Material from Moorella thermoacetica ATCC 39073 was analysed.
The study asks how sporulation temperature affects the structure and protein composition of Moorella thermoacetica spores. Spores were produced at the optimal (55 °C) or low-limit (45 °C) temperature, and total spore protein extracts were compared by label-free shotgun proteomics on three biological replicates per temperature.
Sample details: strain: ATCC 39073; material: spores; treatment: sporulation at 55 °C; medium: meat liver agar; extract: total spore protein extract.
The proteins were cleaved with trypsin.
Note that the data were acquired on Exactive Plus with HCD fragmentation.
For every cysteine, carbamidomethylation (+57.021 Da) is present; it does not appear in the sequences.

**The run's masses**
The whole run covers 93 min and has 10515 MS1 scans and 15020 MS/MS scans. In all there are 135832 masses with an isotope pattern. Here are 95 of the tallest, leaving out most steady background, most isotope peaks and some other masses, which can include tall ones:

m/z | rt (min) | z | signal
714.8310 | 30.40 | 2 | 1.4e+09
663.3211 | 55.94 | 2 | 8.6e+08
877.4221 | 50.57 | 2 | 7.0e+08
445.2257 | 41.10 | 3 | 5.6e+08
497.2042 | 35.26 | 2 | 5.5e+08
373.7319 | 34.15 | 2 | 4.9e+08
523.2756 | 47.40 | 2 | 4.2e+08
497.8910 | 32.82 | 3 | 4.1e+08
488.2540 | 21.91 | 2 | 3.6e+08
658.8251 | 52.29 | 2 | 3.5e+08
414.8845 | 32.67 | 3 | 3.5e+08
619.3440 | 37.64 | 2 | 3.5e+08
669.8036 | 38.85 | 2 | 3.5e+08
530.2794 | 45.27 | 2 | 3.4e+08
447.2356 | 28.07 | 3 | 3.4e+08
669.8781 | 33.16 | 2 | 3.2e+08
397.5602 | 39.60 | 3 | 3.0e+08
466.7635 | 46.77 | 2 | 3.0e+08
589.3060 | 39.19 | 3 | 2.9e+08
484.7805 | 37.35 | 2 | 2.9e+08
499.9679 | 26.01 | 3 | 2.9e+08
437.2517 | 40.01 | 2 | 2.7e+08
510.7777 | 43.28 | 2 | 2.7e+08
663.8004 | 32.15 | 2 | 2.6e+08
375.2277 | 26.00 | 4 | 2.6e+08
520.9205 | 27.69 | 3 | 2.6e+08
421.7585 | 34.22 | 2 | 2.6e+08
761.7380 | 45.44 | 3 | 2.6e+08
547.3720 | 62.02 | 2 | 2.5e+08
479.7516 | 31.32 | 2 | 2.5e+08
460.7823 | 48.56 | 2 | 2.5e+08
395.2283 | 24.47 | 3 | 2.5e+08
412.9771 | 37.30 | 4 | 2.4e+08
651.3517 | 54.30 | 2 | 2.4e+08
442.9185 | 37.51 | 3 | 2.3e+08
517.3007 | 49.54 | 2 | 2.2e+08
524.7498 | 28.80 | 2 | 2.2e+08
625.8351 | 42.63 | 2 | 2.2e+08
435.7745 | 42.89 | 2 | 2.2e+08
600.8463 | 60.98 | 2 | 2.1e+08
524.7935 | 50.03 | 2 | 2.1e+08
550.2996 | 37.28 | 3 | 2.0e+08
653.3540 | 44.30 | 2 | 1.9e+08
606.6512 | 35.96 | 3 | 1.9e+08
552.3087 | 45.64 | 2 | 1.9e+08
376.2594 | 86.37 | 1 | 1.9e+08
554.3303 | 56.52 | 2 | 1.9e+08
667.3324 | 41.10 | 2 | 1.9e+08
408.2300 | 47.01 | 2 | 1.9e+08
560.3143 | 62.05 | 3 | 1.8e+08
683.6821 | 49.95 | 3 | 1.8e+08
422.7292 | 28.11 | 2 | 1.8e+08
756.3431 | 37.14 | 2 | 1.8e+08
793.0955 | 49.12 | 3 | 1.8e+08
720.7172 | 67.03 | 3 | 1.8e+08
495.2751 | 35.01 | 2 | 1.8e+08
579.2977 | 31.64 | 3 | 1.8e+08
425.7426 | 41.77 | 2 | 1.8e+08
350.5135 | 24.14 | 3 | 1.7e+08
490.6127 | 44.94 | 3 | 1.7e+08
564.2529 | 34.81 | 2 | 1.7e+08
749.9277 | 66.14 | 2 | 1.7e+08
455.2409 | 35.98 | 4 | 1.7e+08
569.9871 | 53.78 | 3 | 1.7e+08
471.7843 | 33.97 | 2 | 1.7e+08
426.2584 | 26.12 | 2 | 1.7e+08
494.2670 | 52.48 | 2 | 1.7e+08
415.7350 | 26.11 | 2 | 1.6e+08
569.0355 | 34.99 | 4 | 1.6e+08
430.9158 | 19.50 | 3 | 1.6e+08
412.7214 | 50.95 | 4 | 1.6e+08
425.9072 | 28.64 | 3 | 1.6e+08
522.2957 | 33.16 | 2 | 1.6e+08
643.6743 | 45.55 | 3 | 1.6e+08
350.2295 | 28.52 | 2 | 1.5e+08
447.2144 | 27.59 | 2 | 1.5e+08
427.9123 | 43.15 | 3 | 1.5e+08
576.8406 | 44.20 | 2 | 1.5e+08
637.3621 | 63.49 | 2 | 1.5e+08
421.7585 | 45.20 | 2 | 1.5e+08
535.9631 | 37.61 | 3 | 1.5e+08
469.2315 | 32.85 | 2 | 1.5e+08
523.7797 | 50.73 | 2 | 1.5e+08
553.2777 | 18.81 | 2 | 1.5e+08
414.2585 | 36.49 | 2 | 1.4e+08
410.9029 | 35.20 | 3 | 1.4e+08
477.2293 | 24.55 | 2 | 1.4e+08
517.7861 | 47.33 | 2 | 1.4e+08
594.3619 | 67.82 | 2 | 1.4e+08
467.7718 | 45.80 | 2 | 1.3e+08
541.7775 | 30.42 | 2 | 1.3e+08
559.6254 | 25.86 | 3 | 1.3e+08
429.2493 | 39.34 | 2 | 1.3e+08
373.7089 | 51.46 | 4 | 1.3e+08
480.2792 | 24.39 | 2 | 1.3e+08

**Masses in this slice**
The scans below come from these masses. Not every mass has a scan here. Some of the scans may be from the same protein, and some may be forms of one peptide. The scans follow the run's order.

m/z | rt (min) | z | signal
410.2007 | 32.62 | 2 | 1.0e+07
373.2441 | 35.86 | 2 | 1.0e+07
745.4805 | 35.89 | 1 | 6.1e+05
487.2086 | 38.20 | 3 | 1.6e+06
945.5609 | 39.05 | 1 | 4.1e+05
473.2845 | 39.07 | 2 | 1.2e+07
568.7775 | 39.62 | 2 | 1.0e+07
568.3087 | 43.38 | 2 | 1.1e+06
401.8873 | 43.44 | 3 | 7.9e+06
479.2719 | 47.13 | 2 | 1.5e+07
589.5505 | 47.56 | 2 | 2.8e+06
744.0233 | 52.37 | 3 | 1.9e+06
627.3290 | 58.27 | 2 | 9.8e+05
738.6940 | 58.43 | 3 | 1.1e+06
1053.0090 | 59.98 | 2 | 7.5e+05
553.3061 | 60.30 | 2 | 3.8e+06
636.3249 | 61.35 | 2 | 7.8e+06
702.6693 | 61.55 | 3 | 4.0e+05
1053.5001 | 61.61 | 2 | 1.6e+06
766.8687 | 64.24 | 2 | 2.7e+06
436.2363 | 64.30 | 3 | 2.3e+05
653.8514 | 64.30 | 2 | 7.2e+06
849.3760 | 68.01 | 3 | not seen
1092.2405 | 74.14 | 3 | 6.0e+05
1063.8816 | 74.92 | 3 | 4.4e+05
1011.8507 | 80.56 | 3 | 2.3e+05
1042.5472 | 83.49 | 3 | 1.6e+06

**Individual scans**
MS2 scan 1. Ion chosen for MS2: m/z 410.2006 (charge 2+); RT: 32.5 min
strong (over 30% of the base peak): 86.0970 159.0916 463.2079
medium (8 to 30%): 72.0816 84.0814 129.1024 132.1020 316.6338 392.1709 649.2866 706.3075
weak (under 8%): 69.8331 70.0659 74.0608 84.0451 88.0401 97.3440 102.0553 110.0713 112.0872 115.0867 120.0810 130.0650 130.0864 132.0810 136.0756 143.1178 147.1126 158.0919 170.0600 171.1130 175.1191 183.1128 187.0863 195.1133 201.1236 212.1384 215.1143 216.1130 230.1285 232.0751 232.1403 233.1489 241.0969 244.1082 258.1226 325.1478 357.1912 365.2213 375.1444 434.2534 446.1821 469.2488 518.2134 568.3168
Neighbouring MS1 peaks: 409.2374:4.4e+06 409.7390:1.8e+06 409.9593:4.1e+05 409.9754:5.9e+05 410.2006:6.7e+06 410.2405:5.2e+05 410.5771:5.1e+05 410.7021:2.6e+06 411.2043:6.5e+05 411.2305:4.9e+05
Candidate sequences:
  LGWACGR [confident, 99%]
Source protein: LL-diaminopimelate aminotransferase (dapL, Q2RK33)
What each peak is:
y1: 175.12
y2: 232.14
y3: 392.17
y4: 463.21
y5: 649.29
y5²⁺: 325.15
y6: 706.31
b2: 171.11
b3: 357.19
y1-NH3: 158.09
y2-NH3: 215.11
y3-NH3: 375.14
y4-NH3: 446.18
y5-NH3²⁺: 316.63
a2: 143.12
internal GW-CO: 216.11
internal WA-CO: 230.13
internal AC: 232.08
internal GW: 244.11
internal WA: 258.12
immonium L/I: 86.10
immonium R-NH3: 112.09
immonium W: 159.09

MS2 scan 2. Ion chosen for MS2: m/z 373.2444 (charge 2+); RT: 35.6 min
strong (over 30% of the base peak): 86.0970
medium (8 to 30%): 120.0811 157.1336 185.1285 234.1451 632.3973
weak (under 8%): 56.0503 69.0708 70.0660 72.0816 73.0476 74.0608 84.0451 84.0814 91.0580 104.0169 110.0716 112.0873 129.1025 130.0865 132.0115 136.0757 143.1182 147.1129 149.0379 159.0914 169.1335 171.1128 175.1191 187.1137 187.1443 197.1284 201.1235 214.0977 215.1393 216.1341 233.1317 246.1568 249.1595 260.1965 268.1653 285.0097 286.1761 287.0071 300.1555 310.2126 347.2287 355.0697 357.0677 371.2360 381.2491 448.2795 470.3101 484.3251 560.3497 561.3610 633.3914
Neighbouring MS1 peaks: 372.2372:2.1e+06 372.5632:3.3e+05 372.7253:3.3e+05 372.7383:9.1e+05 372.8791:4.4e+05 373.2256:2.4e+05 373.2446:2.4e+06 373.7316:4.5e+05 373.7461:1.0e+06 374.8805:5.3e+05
Candidate sequences:
  IALTISK [confident, 99%]
Source protein: LL-diaminopimelate aminotransferase (dapL, Q2RK33)
What each peak is:
y1: 147.11
y2: 234.15
y3: 347.23
y4: 448.28
y5: 561.36
y6: 632.40
b2: 185.13
y1-H2O: 129.10
y1-NH3: 130.09
y2-H2O: 216.13
b4-H2O: 381.25
a2: 157.13
internal LT-CO: 187.14
internal LT-H2O: 197.13
internal IS: 201.12
internal LT: 215.14
internal ALT-H2O: 268.17
internal ALT: 286.18
immonium T: 74.06
immonium K-NH3: 84.08
immonium L/I: 86.10

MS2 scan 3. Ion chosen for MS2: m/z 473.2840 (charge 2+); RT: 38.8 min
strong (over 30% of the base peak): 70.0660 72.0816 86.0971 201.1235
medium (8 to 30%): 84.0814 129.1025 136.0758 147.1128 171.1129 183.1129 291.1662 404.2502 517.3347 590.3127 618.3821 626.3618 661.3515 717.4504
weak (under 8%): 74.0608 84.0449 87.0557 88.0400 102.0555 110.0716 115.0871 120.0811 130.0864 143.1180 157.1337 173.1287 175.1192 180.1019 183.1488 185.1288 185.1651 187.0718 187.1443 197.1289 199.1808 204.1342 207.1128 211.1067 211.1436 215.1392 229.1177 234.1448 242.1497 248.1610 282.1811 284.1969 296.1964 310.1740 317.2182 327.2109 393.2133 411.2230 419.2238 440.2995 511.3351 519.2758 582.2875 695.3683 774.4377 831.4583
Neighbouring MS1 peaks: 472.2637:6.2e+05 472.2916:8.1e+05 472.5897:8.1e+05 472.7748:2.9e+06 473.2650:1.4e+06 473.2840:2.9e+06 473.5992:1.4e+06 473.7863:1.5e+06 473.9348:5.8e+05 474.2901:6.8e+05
Candidate sequences:
  EVVTLIGSK [confident, 99%]
Source protein: LL-diaminopimelate aminotransferase (dapL, Q2RK33)
What each peak is:
y1: 147.11
y2: 234.14
y3: 291.17
y4: 404.25
y5: 517.33
y6: 618.38
y7: 717.45
b2: 229.12
y1-H2O: 129.10
y1-NH3: 130.09
b2-H2O: 211.11
b3-H2O: 310.17
b4-H2O: 411.22
a1: 102.06
a2: 201.12
internal IG-CO: 143.12
internal IG: 171.11
internal TL-CO: 187.14
internal TL-H2O: 197.13
internal TL: 215.14
internal LIG: 284.20
immonium V: 72.08
immonium T: 74.06
immonium E-H2O: 84.04
immonium K-NH3: 84.08
immonium L/I: 86.10
Probable co-eluting peptide: RAVLADPLYGNTK (3+, m/z 473.27): y2 248.16, y4 419.22, b4 440.30, b5 511.34, y5 582.29, b6 626.36, y6 695.37

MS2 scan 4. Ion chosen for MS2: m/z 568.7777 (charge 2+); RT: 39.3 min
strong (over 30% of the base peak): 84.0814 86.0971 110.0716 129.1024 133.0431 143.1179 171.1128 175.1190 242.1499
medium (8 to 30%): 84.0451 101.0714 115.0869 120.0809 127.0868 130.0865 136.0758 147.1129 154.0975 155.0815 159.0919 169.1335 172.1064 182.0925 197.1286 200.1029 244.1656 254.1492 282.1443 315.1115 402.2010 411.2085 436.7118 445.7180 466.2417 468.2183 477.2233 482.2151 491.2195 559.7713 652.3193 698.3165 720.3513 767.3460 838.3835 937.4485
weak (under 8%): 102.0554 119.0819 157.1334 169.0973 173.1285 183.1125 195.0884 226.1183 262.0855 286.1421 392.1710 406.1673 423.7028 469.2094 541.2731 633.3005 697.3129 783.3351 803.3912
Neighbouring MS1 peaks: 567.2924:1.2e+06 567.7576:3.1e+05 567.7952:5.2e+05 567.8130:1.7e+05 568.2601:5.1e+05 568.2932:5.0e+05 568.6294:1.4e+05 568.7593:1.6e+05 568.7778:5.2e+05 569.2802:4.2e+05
Candidate sequences:
  QAVADWYQR [confident, 99%]
Source protein: LL-diaminopimelate aminotransferase (dapL, Q2RK33)
What each peak is:
y1: 175.12
y3: 466.24
y4: 652.32
y5: 767.35
y6: 838.38
y7: 937.45
b2: 200.10
b2-H2O: 182.09
b3-NH3: 282.14
a1: 101.07
a2: 172.11
prec-H2O²⁺: 559.77
internal AVA: 242.15
internal VAD: 286.14
immonium Q-NH3: 84.05
immonium Y: 136.08
immonium W: 159.09

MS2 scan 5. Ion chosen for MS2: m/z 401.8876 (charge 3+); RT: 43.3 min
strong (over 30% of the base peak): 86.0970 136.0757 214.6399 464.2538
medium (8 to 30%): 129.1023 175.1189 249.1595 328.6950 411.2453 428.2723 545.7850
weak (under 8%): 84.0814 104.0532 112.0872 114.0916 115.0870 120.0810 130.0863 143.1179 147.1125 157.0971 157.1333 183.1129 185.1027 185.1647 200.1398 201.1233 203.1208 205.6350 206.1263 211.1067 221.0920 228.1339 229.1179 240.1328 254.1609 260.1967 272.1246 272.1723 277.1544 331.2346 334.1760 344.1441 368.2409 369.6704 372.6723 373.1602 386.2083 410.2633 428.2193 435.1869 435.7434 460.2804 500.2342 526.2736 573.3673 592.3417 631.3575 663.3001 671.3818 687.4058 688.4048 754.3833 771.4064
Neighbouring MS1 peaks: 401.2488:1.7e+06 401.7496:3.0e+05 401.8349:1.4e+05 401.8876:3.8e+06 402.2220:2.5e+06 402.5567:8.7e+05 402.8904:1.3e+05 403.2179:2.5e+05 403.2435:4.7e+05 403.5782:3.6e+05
Candidate sequences:
  LYGVDLDPRR [confident, 99%]
Source protein: LL-diaminopimelate aminotransferase (dapL, Q2RK33)
What each peak is:
y1: 175.12
y3: 428.27
y3²⁺: 214.64
y5²⁺: 328.70
y6: 771.41
y6²⁺: 386.21
y7²⁺: 435.74
y8²⁺: 464.25
y9²⁺: 545.79
b2: 277.15
b3: 334.18
y3-H2O: 410.26
y3-NH3: 411.25
y3-NH3²⁺: 206.13
y4-NH3: 526.27
y6-NH3: 754.38
a2: 249.16
internal GV-CO: 129.10
internal GV: 157.10
internal DL-CO: 201.12
internal YG: 221.09
internal DL: 229.12
internal PR: 254.16
internal GVD: 272.12
internal DLD: 344.14
internal YGVD: 435.19
immonium L/I: 86.10
immonium R-NH3: 112.09
immonium Y: 136.08

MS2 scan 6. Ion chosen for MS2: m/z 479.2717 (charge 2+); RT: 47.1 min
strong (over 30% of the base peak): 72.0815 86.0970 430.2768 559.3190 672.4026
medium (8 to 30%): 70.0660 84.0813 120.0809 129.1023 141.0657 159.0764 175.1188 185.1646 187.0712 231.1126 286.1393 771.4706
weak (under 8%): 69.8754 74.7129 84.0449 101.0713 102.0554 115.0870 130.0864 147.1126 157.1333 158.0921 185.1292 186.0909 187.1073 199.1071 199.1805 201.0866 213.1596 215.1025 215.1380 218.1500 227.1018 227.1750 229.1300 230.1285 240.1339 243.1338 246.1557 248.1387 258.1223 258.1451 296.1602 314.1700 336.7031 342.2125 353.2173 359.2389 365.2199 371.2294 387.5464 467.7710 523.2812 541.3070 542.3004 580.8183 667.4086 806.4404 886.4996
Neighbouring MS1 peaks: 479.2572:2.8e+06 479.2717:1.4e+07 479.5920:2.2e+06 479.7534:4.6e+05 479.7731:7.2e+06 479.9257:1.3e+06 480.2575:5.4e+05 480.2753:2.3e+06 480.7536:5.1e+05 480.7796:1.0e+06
Candidate sequences:
  ADVIEALAR [confident, 99%]
Source protein: LL-diaminopimelate aminotransferase (dapL, Q2RK33)
What each peak is:
y1: 175.12
y2: 246.16
y3: 359.24
y4: 430.28
y5: 559.32
y6: 672.40
y6²⁺: 336.70
y7: 771.47
y8: 886.50
b2: 187.07
b3: 286.14
y1-NH3: 158.09
y2-NH3: 229.13
y3-NH3: 342.21
y5-H2O: 541.31
a2: 159.08
a3: 258.15
internal AL-CO: 157.13
internal AL: 185.13
internal VI-CO: 185.16
internal DV-CO: 187.11
internal EA: 201.09
internal VI: 213.16
internal DV: 215.10
internal IE-CO: 215.14
internal IE: 243.13
internal IEA-H2O: 296.16
internal IEA: 314.17
immonium V: 72.08
immonium E-H2O: 84.04
immonium L/I: 86.10
immonium E: 102.06

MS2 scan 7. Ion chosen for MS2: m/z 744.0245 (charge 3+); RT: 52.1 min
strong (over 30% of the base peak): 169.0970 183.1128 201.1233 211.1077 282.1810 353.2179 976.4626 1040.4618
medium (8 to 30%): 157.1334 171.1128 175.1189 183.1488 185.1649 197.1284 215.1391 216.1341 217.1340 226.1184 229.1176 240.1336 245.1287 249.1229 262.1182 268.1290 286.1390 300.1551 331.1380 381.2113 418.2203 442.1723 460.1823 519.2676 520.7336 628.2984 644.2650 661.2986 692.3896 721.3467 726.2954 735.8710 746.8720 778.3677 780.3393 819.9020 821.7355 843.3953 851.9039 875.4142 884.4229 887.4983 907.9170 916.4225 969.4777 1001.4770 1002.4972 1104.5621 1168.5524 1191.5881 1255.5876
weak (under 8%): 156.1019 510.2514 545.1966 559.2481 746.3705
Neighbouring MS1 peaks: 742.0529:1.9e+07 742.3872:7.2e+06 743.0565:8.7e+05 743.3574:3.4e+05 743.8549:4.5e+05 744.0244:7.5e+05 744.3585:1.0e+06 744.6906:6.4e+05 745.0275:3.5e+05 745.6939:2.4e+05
Candidate sequences:
  EVGIEFNSVSKPYNM(+15.99)TGWR [confident, 99%]
Source protein: LL-diaminopimelate aminotransferase (dapL, Q2RK33)
What each peak is:
y1: 175.12
y3: 418.22
y4: 519.27
y6: 780.34
y8: 1040.46
y8²⁺: 520.73
y9: 1168.55
y10: 1255.59
y10²⁺: 628.30
y12²⁺: 721.35
y13²⁺: 778.37
y14²⁺: 851.90
y15²⁺: 916.42
y17²⁺: 1001.48
b2: 229.12
b3: 286.14
y8-CH4SO: 976.46
y9-CH4SO: 1104.56
y10-CH4SO: 1191.59
y13-CH4SO²⁺: 746.37
y14-CH4SO²⁺: 819.90
y14-NH3²⁺: 843.40
y15-CH4SO²⁺: 884.42
y15-NH3²⁺: 907.92
y17-CH4SO²⁺: 969.48
b2-H2O: 211.11
b3-H2O: 268.13
b4-H2O: 381.21
b5-H2O: 510.25
a2: 201.12
internal GI: 171.11
internal SK: 216.13
internal FN: 262.12
internal GIE: 300.16
y13-CH4SO²⁺ 13C: 746.87

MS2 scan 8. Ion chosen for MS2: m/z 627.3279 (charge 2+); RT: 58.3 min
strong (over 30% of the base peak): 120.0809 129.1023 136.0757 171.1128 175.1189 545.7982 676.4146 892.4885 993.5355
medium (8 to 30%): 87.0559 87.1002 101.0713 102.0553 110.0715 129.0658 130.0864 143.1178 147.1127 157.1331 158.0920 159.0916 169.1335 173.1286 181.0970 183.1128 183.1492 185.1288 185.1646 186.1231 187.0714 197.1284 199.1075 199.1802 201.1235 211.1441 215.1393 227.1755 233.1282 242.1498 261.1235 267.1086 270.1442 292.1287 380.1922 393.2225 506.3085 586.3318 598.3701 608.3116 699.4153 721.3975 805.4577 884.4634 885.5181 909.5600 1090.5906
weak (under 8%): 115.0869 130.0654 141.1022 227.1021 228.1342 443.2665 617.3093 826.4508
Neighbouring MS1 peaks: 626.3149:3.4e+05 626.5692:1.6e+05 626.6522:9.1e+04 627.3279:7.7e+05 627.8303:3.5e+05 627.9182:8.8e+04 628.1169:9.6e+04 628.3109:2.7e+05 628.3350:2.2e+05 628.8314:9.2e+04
Candidate sequences:
  YPTSEGLLAFR [confident, 99%]
Source protein: LL-diaminopimelate aminotransferase (dapL, Q2RK33)
What each peak is:
y1: 175.12
y3: 393.22
y4: 506.31
y6: 676.41
y7: 805.46
y8: 892.49
y9: 993.54
y10: 1090.59
y10²⁺: 545.80
b2: 261.12
y1-NH3: 158.09
a2: 233.13
immonium E: 102.06
immonium F: 120.08
immonium Y: 136.08

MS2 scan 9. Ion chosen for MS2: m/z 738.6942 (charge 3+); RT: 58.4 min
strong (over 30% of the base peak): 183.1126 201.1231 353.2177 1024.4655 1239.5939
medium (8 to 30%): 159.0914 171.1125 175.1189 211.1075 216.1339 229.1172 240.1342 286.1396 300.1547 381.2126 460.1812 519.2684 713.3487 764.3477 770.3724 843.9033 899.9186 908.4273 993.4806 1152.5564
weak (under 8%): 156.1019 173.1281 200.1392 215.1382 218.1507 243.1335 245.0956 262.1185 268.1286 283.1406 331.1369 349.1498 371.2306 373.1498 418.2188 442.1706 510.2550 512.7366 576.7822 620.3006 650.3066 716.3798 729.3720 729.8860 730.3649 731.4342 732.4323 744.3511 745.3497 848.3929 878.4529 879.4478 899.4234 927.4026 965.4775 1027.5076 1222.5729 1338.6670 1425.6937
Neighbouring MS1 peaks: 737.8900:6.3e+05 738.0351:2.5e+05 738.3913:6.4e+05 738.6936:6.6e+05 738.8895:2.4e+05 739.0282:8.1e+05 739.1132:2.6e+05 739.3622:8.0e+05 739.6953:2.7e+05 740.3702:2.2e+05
Relative to scan 7, this peptide measures about 15.99 Da lighter. Recurring here: that scan's b2, b3, y1, y3 and y4. Moved by the same mass, divided by the ion's charge: scan 7's y6 to 764.35, y8 to 1024.47, y8²⁺ to 512.74, y9 to 1152.56, y10 to 1239.59.
Candidate sequences:
  EVGIEFNSVSKPYNMTGWR [confident, 99%]
Source protein: LL-diaminopimelate aminotransferase (dapL, Q2RK33)
What each peak is:
y1: 175.12
y3: 418.22
y4: 519.27
y5: 650.31
y6: 764.35
y8: 1024.47
y8²⁺: 512.74
y9: 1152.56
y9²⁺: 576.78
y10: 1239.59
y10²⁺: 620.30
y11: 1338.67
y12: 1425.69
y12²⁺: 713.35
y13²⁺: 770.37
y14²⁺: 843.90
y15²⁺: 908.43
y17²⁺: 993.48
b2: 229.12
b3: 286.14
y10-NH3: 1222.57
y15-H2O²⁺: 899.42
y15-NH3²⁺: 899.92
b2-H2O: 211.11
b3-H2O: 268.13
b4-H2O: 381.21
b5-H2O: 510.26
a2: 201.12
internal GI: 171.11
internal IE-CO: 215.14
internal SK: 216.13
internal IE: 243.13
internal FN: 262.12
internal GIE: 300.15
internal FNS-H2O: 331.14
internal FNS: 349.15
immonium W: 159.09

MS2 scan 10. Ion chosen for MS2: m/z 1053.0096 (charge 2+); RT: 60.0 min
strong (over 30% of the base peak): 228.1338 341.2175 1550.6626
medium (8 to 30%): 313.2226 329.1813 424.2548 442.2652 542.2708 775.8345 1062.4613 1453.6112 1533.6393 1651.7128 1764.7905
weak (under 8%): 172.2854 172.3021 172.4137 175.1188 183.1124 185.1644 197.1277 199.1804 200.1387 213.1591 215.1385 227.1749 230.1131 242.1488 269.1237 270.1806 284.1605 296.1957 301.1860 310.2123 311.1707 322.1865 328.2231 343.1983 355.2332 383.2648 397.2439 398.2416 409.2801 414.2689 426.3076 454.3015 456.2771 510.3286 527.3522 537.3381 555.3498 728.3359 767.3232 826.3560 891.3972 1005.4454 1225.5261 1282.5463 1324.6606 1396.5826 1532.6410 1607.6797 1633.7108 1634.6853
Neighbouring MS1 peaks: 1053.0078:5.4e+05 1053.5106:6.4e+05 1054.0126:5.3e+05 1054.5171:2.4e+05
Candidate sequences:
  AGVIITPGNGYGNYGEGYFR [confident, 99%]
Source protein: LL-diaminopimelate aminotransferase (dapL, Q2RK33)
What each peak is:
y1: 175.12
y2: 322.19
y4: 542.27
y6: 728.34
y7: 891.40
y8: 1005.45
y9: 1062.46
y10: 1225.53
y11: 1282.55
y12: 1396.58
y13: 1453.61
y14: 1550.66
y14²⁺: 775.83
y15: 1651.71
y15²⁺: 826.36
y16: 1764.79
b3: 228.13
b4: 341.22
b5: 454.30
b6: 555.35
y14-H2O: 1532.64
y14-NH3: 1533.64
y14-NH3²⁺: 767.32
y15-H2O: 1633.71
y15-NH3: 1634.69
b6-H2O: 537.34
a3: 200.14
a4: 313.22
a5: 426.31
a6: 527.35
internal VI-CO: 185.16
internal IT-H2O: 197.13
internal II-CO: 199.18
internal VI: 213.16
internal IT: 215.14
internal II: 227.17
internal PGN: 269.12
internal GVI: 270.18
internal IIT-H2O: 310.21
internal IIT: 328.22
internal GVII: 383.26

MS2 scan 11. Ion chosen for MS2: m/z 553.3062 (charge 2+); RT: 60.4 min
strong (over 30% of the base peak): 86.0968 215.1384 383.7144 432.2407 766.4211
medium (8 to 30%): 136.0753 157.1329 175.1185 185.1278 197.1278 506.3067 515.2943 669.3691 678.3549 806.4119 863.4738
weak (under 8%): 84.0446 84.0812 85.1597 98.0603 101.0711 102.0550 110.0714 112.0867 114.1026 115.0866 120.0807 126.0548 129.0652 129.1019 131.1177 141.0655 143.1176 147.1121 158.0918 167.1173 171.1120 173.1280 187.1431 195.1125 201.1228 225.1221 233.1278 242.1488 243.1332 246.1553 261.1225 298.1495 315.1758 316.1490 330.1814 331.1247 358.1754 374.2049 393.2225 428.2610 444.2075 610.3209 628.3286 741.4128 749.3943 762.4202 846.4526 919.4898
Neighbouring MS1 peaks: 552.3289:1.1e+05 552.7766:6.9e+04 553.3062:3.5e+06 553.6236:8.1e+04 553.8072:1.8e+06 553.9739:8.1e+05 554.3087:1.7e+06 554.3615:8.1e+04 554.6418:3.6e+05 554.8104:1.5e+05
Candidate sequences:
  ELPPYLFAR [confident, 99%]
Source protein: LL-diaminopimelate aminotransferase (dapL, Q2RK33)
What each peak is:
y1: 175.12
y2: 246.16
y3: 393.22
y4: 506.31
y5: 669.37
y6: 766.42
y6²⁺: 383.71
y7: 863.47
y7²⁺: 432.24
b2: 243.13
y1-NH3: 158.09
y6-NH3: 749.39
y7-NH3: 846.45
b2-H2O: 225.12
a1: 102.06
a2: 215.14
internal PP-CO: 167.12
internal PP: 195.11
internal PY-CO: 233.13
internal PY: 261.12
internal PPY: 358.18
internal PYL: 374.20
immonium E-H2O: 84.04
immonium L/I: 86.10
immonium R-NH3: 112.09
immonium F: 120.08
immonium Y: 136.08

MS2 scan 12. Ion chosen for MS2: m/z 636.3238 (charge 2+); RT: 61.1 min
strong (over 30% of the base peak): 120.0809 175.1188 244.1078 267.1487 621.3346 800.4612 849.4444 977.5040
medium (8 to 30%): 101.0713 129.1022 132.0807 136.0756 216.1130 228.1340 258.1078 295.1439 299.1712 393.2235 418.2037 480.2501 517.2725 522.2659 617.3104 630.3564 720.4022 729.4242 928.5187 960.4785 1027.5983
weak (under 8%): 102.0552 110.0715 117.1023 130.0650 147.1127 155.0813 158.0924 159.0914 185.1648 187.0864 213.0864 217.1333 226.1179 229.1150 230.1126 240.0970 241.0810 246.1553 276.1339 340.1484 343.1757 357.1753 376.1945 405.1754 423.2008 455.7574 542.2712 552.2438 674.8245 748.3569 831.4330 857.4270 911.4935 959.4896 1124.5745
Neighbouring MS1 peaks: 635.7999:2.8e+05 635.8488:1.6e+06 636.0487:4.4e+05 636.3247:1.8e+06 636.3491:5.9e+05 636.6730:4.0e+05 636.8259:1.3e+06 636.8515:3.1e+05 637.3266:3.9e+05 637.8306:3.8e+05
Candidate sequences:
  FFQEVVEFAR [confident, 99%]
Source protein: LL-diaminopimelate aminotransferase (dapL, Q2RK33)
What each peak is:
y1: 175.12
y2: 246.16
y3: 393.22
y4: 522.27
y5: 621.33
y6: 720.40
y7: 849.44
y8: 977.50
y9: 1124.57
b2: 295.14
b3: 423.20
b4: 552.24
y1-NH3: 158.09
y3-NH3: 376.19
y7-H2O: 831.43
y8-H2O: 959.49
y8-NH3: 960.48
y8-H2O²⁺: 480.25
a2: 267.15
internal QE-CO: 230.11
internal QE-H2O: 240.10
internal QE: 258.11
internal FQ: 276.13
internal QEV: 357.18
internal FQE: 405.18
immonium Q: 101.07
immonium E: 102.06
immonium F: 120.08
Probable co-eluting peptide: GWVQAVIVGADR (2+, m/z 635.85): b2 244.11, b3 343.18, y4 418.20, y5 517.27, b5 542.27, y6 630.36, y7 729.42, y8 800.46, y9 928.52

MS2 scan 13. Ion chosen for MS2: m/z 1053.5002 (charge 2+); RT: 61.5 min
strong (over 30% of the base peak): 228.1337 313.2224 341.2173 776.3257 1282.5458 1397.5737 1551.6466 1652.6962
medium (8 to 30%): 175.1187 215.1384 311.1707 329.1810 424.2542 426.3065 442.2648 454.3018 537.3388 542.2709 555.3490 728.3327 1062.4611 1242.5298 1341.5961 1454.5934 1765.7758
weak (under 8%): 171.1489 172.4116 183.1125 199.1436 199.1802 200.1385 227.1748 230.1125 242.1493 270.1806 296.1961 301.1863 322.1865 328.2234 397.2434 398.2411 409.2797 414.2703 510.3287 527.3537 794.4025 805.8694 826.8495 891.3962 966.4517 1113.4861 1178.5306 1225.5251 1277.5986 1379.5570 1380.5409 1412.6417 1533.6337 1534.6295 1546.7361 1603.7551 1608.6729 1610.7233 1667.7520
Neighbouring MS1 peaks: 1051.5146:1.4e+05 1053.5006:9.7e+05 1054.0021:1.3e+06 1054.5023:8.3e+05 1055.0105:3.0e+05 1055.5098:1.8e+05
Relative to scan 10, this peptide measures about 0.98 Da heavier. Shared peaks include that scan's y1, y2, y4, y6, y7, y9, y10 and y11. Shifted by that mass, divided by the ion's charge: scan 10's y12 to 1397.57, y13 to 1454.59, y14 to 1551.65, y14²⁺ to 776.33, y15 to 1652.70.
Candidate sequences:
  AGVIITPGN(+0.98)GYGNYGEGYFR [confident, 99%]
Source protein: LL-diaminopimelate aminotransferase (dapL, Q2RK33)
What each peak is:
y1: 175.12
y2: 322.19
y4: 542.27
y6: 728.33
y7: 891.40
y9: 1062.46
y10: 1225.53
y11: 1282.55
y12: 1397.57
y13: 1454.59
y14: 1551.65
y14²⁺: 776.33
y15: 1652.70
y15²⁺: 826.85
y16: 1765.78
b3: 228.13
b4: 341.22
b5: 454.30
b6: 555.35
y12-H2O: 1379.56
y12-NH3: 1380.54
y14-H2O: 1533.63
y14-NH3: 1534.63
b6-H2O: 537.34
a3: 200.14
a4: 313.22
a5: 426.31
a6: 527.35
internal II-CO: 199.18
internal IT: 215.14
internal II: 227.17
internal GVI: 270.18
internal IIT: 328.22

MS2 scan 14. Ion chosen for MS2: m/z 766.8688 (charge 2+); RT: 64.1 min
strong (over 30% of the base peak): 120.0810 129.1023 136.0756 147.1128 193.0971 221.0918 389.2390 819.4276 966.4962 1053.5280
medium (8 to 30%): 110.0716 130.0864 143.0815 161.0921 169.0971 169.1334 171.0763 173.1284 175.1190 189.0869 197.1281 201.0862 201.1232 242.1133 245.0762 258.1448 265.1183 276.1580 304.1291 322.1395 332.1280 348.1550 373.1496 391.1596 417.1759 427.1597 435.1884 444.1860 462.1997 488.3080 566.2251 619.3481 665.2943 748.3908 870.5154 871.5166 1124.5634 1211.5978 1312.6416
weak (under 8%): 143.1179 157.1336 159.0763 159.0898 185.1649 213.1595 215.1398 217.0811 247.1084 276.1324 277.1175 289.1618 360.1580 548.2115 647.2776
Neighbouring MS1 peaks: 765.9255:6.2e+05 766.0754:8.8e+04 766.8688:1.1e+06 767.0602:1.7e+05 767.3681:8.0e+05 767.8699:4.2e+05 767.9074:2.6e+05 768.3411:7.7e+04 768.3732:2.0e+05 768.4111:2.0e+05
Candidate sequences:
  GYTSASFAEMVLEK [confident, 99%]
Source protein: LL-diaminopimelate aminotransferase (dapL, Q2RK33)
What each peak is:
y1: 147.11
y2: 276.16
y3: 389.24
y4: 488.31
y5: 619.35
y6: 748.39
y7: 819.43
y8: 966.50
y9: 1053.53
y10: 1124.56
y11: 1211.60
y12: 1312.64
b2: 221.09
b3: 322.14
y1-H2O: 129.10
y1-NH3: 130.09
y2-H2O: 258.14
b3-H2O: 304.13
b4-H2O: 391.16
b5-H2O: 462.20
a2: 193.10
internal SA: 159.08
internal TS-CO: 161.09
internal TS-H2O: 171.08
internal VL-CO: 185.16
internal TS: 189.09
internal AE: 201.09
internal VL: 213.16
internal YT-H2O: 247.11
internal YT: 265.12
internal AEM: 332.13
internal FAE: 348.16
internal EMV: 360.16
internal SFAE: 435.19
immonium F: 120.08
immonium Y: 136.08

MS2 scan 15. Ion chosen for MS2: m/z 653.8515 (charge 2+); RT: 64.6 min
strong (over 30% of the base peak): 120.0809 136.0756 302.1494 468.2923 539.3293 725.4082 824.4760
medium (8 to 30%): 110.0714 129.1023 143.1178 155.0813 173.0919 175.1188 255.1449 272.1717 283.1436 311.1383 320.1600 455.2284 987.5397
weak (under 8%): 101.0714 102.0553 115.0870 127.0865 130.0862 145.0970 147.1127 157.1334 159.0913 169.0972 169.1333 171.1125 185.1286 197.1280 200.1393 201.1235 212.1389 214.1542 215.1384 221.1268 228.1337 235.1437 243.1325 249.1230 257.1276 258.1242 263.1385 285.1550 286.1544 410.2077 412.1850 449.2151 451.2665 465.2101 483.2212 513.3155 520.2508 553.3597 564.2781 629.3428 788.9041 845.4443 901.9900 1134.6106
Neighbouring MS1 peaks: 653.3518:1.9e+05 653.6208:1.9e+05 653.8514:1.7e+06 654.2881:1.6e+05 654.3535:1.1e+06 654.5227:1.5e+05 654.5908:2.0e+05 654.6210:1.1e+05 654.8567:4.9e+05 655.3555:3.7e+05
Candidate sequences:
  ATFYVWAPVPR [confident, 99%]
Source protein: LL-diaminopimelate aminotransferase (dapL, Q2RK33)
What each peak is:
y1: 175.12
y2: 272.17
y4: 468.29
y5: 539.33
y6: 725.41
y7: 824.48
y8: 987.54
y9: 1134.61
b2: 173.09
b3: 320.16
b4: 483.22
y2-NH3: 255.14
y4-NH3: 451.27
b2-H2O: 155.08
b3-H2O: 302.15
b4-H2O: 465.21
b5-H2O: 564.28
a2: 145.10
a4: 455.23
internal AP: 169.10
internal PV-CO: 169.13
internal PV: 197.13
internal TF-CO: 221.13
internal YV-CO: 235.14
internal TF: 249.12
internal WA: 258.12
internal YV: 263.14
internal FY-CO: 283.14
internal VW: 286.15
internal FY: 311.14
internal FYV: 410.21
internal TFY: 412.19
internal YVW: 449.22
internal YVWA: 520.25
immonium F: 120.08
immonium Y: 136.08
immonium W: 159.09

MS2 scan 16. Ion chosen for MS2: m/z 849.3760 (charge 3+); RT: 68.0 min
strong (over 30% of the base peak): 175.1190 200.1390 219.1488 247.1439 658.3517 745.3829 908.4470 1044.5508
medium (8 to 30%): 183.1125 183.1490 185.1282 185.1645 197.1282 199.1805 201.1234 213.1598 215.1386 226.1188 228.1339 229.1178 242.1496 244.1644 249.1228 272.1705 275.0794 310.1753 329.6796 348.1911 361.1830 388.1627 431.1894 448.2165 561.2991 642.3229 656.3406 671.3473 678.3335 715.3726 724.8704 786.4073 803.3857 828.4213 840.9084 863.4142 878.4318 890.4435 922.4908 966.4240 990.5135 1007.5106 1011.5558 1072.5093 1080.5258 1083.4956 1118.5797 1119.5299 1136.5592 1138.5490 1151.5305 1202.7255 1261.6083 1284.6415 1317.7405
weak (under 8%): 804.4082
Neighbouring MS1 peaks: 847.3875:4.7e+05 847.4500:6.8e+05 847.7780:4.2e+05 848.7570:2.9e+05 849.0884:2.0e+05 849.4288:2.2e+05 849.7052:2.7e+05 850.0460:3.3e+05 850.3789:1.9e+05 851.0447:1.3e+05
Candidate sequences: unassigned

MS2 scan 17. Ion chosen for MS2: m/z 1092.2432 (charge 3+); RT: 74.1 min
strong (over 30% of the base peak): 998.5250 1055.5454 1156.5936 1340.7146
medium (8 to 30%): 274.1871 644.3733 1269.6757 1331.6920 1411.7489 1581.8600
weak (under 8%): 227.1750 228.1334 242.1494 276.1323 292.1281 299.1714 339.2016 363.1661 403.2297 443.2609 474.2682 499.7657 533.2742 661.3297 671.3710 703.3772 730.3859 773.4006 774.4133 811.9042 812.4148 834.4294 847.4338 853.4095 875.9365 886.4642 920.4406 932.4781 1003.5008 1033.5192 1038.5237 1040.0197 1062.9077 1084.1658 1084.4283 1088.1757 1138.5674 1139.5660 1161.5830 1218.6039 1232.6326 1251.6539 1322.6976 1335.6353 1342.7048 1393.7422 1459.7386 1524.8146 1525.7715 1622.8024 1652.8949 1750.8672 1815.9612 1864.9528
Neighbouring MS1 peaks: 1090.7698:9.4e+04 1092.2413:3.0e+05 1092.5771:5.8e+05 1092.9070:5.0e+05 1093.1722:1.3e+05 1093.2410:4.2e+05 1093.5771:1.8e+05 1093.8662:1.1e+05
Candidate sequences:
  IKSNIDSGAFQAVQYAGIAALTGPQEGLAEVR [confident, 99%]
Source protein: LL-diaminopimelate aminotransferase (dapL, Q2RK33)
What each peak is:
y2: 274.19
y3: 403.23
y4: 474.27
y6: 644.37
y7: 773.40
y9: 998.53
y9²⁺: 499.77
y10: 1055.55
y11: 1156.59
y12: 1269.68
y13: 1340.71
y14: 1411.75
y15: 1524.81
y16: 1581.86
y17: 1652.89
y18: 1815.96
b4: 443.26
b6: 671.37
b9: 886.46
b10: 1033.52
b11: 1161.58
b12: 1232.63
b13: 1331.69
b14: 1459.74
b14²⁺: 730.39
b15: 1622.80
b15²⁺: 811.90
b16²⁺: 847.43
b17: 1750.87
b17²⁺: 875.94
b18²⁺: 932.48
b20²⁺: 1003.50
b25²⁺: 1251.65
y10-NH3: 1038.52
y11-H2O: 1138.57
y11-NH3: 1139.57
y13-H2O: 1322.70
y14-H2O: 1393.74
internal NI: 228.13
internal AGI: 242.15
internal FQ: 276.13
internal QY: 292.13
internal QAV: 299.17
internal QYA: 363.17

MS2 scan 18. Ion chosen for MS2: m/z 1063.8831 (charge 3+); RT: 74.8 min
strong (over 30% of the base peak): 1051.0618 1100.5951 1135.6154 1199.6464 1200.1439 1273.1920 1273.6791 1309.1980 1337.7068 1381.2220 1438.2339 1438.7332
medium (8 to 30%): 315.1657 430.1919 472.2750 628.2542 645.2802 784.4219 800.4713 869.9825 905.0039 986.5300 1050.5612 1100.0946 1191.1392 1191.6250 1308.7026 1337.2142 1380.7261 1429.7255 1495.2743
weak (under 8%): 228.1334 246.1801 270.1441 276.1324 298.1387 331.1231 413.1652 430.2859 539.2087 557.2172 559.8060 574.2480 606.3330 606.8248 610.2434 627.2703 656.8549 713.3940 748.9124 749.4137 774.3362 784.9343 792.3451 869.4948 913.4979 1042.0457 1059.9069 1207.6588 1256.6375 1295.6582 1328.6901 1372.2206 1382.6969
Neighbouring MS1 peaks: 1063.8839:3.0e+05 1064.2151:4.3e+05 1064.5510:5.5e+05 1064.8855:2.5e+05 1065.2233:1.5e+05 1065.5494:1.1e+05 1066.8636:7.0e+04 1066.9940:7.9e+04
Candidate sequences:
  SNIDSGAFQAVQYAGIAALTGPQEGLAEVRR [confident, 98%]
Source protein: LL-diaminopimelate aminotransferase (dapL, Q2RK33)
What each peak is:
y3: 430.29
y7: 800.47
y11²⁺: 606.33
y12²⁺: 656.85
y13²⁺: 713.39
y14²⁺: 748.91
y15²⁺: 784.42
y17²⁺: 869.49
y18²⁺: 905.00
y19²⁺: 986.53
y20²⁺: 1050.56
y21²⁺: 1100.09
y22²⁺: 1135.62
y23²⁺: 1199.65
y24²⁺: 1273.19
y25²⁺: 1308.70
y26²⁺: 1337.21
y27²⁺: 1380.73
y28²⁺: 1438.23
b3: 315.17
b4: 430.19
b6: 574.25
b7: 645.28
b8: 792.35
y12-NH3: 1295.66
y20-NH3²⁺: 1042.05
y23-NH3²⁺: 1191.14
y26-NH3²⁺: 1328.69
y27-NH3²⁺: 1372.22
y28-NH3²⁺: 1429.73
b3-NH3: 298.14
b4-NH3: 413.17
b6-NH3: 557.22
b7-H2O: 627.27
b7-NH3: 628.25
b8-H2O: 774.34
internal NI: 228.13
internal FQ: 276.13
internal DSGA: 331.12
y14²⁺ 13C: 749.41
y20²⁺ 13C: 1051.06
y21²⁺ 13C: 1100.60
y23²⁺ 13C: 1200.14
y25²⁺ 13C: 1309.20
y26²⁺ 13C: 1337.71
y27²⁺ 13C: 1381.22
y28²⁺ 13C: 1438.73

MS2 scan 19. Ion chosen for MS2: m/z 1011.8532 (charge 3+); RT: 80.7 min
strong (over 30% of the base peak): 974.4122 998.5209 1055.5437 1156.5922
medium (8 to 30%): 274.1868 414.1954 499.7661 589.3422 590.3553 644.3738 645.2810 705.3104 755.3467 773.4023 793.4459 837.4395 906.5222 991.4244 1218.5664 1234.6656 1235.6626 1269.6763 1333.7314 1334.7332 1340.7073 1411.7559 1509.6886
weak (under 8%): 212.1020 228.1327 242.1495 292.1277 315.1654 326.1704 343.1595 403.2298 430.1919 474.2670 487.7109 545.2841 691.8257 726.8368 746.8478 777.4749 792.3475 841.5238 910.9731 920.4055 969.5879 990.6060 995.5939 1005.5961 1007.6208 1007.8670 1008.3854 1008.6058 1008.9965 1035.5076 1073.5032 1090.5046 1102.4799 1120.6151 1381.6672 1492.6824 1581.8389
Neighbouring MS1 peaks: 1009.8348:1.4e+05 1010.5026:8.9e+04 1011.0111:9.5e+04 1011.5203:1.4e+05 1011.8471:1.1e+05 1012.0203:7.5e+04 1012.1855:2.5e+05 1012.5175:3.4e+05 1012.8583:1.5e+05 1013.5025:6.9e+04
Relative to scan 18, the neutral mass is about 156.09 Da lighter. Shared peaks include that scan's b3, b4, b7 and b8. Shifted by that mass: that scan's y7 to 644.37 (y6 here).
Candidate sequences:
  SNIDSGAFQAVQYAGIAALTGPQEGLAEVR [probable, 90%]
Source protein: LL-diaminopimelate aminotransferase (dapL, Q2RK33)
What each peak is:
y2: 274.19
y3: 403.23
y4: 474.27
y6: 644.37
y7: 773.40
y9: 998.52
y9²⁺: 499.77
y10: 1055.54
y11: 1156.59
y12: 1269.68
y13: 1340.71
y14: 1411.76
y16: 1581.84
b3: 315.17
b4: 430.19
b7: 645.28
b8: 792.35
b9: 920.41
b11: 1090.50
b12: 1218.57
b15: 1509.69
b10-NH3: 974.41
b15-NH3: 1492.68
internal NI: 228.13
internal AGI: 242.15
internal QY: 292.13
internal NID: 343.16

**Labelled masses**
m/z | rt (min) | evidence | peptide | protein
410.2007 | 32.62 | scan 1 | LGWACGR | dapL
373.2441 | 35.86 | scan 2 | IALTISK | dapL
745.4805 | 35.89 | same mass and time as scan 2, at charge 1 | IALTISK | dapL
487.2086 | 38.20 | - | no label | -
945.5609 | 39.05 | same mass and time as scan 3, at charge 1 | EVVTLIGSK | dapL
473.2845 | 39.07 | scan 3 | EVVTLIGSK | dapL
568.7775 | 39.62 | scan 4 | QAVADWYQR | dapL
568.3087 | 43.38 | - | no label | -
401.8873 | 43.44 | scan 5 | LYGVDLDPRR | dapL
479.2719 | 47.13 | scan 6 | ADVIEALAR | dapL
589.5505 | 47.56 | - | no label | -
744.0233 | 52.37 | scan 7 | EVGIEFNSVSKPYNM(+15.99)TGWR | dapL
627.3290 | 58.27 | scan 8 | YPTSEGLLAFR | dapL
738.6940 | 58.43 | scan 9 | EVGIEFNSVSKPYNMTGWR | dapL
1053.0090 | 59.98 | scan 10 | AGVIITPGNGYGNYGEGYFR | dapL
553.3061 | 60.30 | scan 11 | ELPPYLFAR | dapL
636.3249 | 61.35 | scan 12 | FFQEVVEFAR | dapL
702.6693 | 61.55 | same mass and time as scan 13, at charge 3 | AGVIITPGN(+0.98)GYGNYGEGYFR | dapL
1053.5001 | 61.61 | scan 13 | AGVIITPGN(+0.98)GYGNYGEGYFR | dapL
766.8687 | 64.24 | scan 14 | GYTSASFAEMVLEK | dapL
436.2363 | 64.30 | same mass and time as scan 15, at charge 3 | ATFYVWAPVPR | dapL
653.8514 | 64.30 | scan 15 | ATFYVWAPVPR | dapL
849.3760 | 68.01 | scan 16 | no label | -
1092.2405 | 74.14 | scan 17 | IKSNIDSGAFQAVQYAGIAALTGPQEGLAEVR | dapL
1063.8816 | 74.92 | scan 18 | SNIDSGAFQAVQYAGIAALTGPQEGLAEVRR | dapL
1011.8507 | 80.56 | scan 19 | SNIDSGAFQAVQYAGIAALTGPQEGLAEVR | dapL
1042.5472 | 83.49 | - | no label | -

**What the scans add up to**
- Scans 1, 2, 3, 4, 5, 6, 7, 8, 9, 10, 11, 12, 13, 14, 15, 17, 18 and 19: 16 peptides of LL-diaminopimelate aminotransferase (dapL, Q2RK33). These scans cover residues 9-17, 64-102, 186-195, 228-295 and 320-371 of its 390 residues.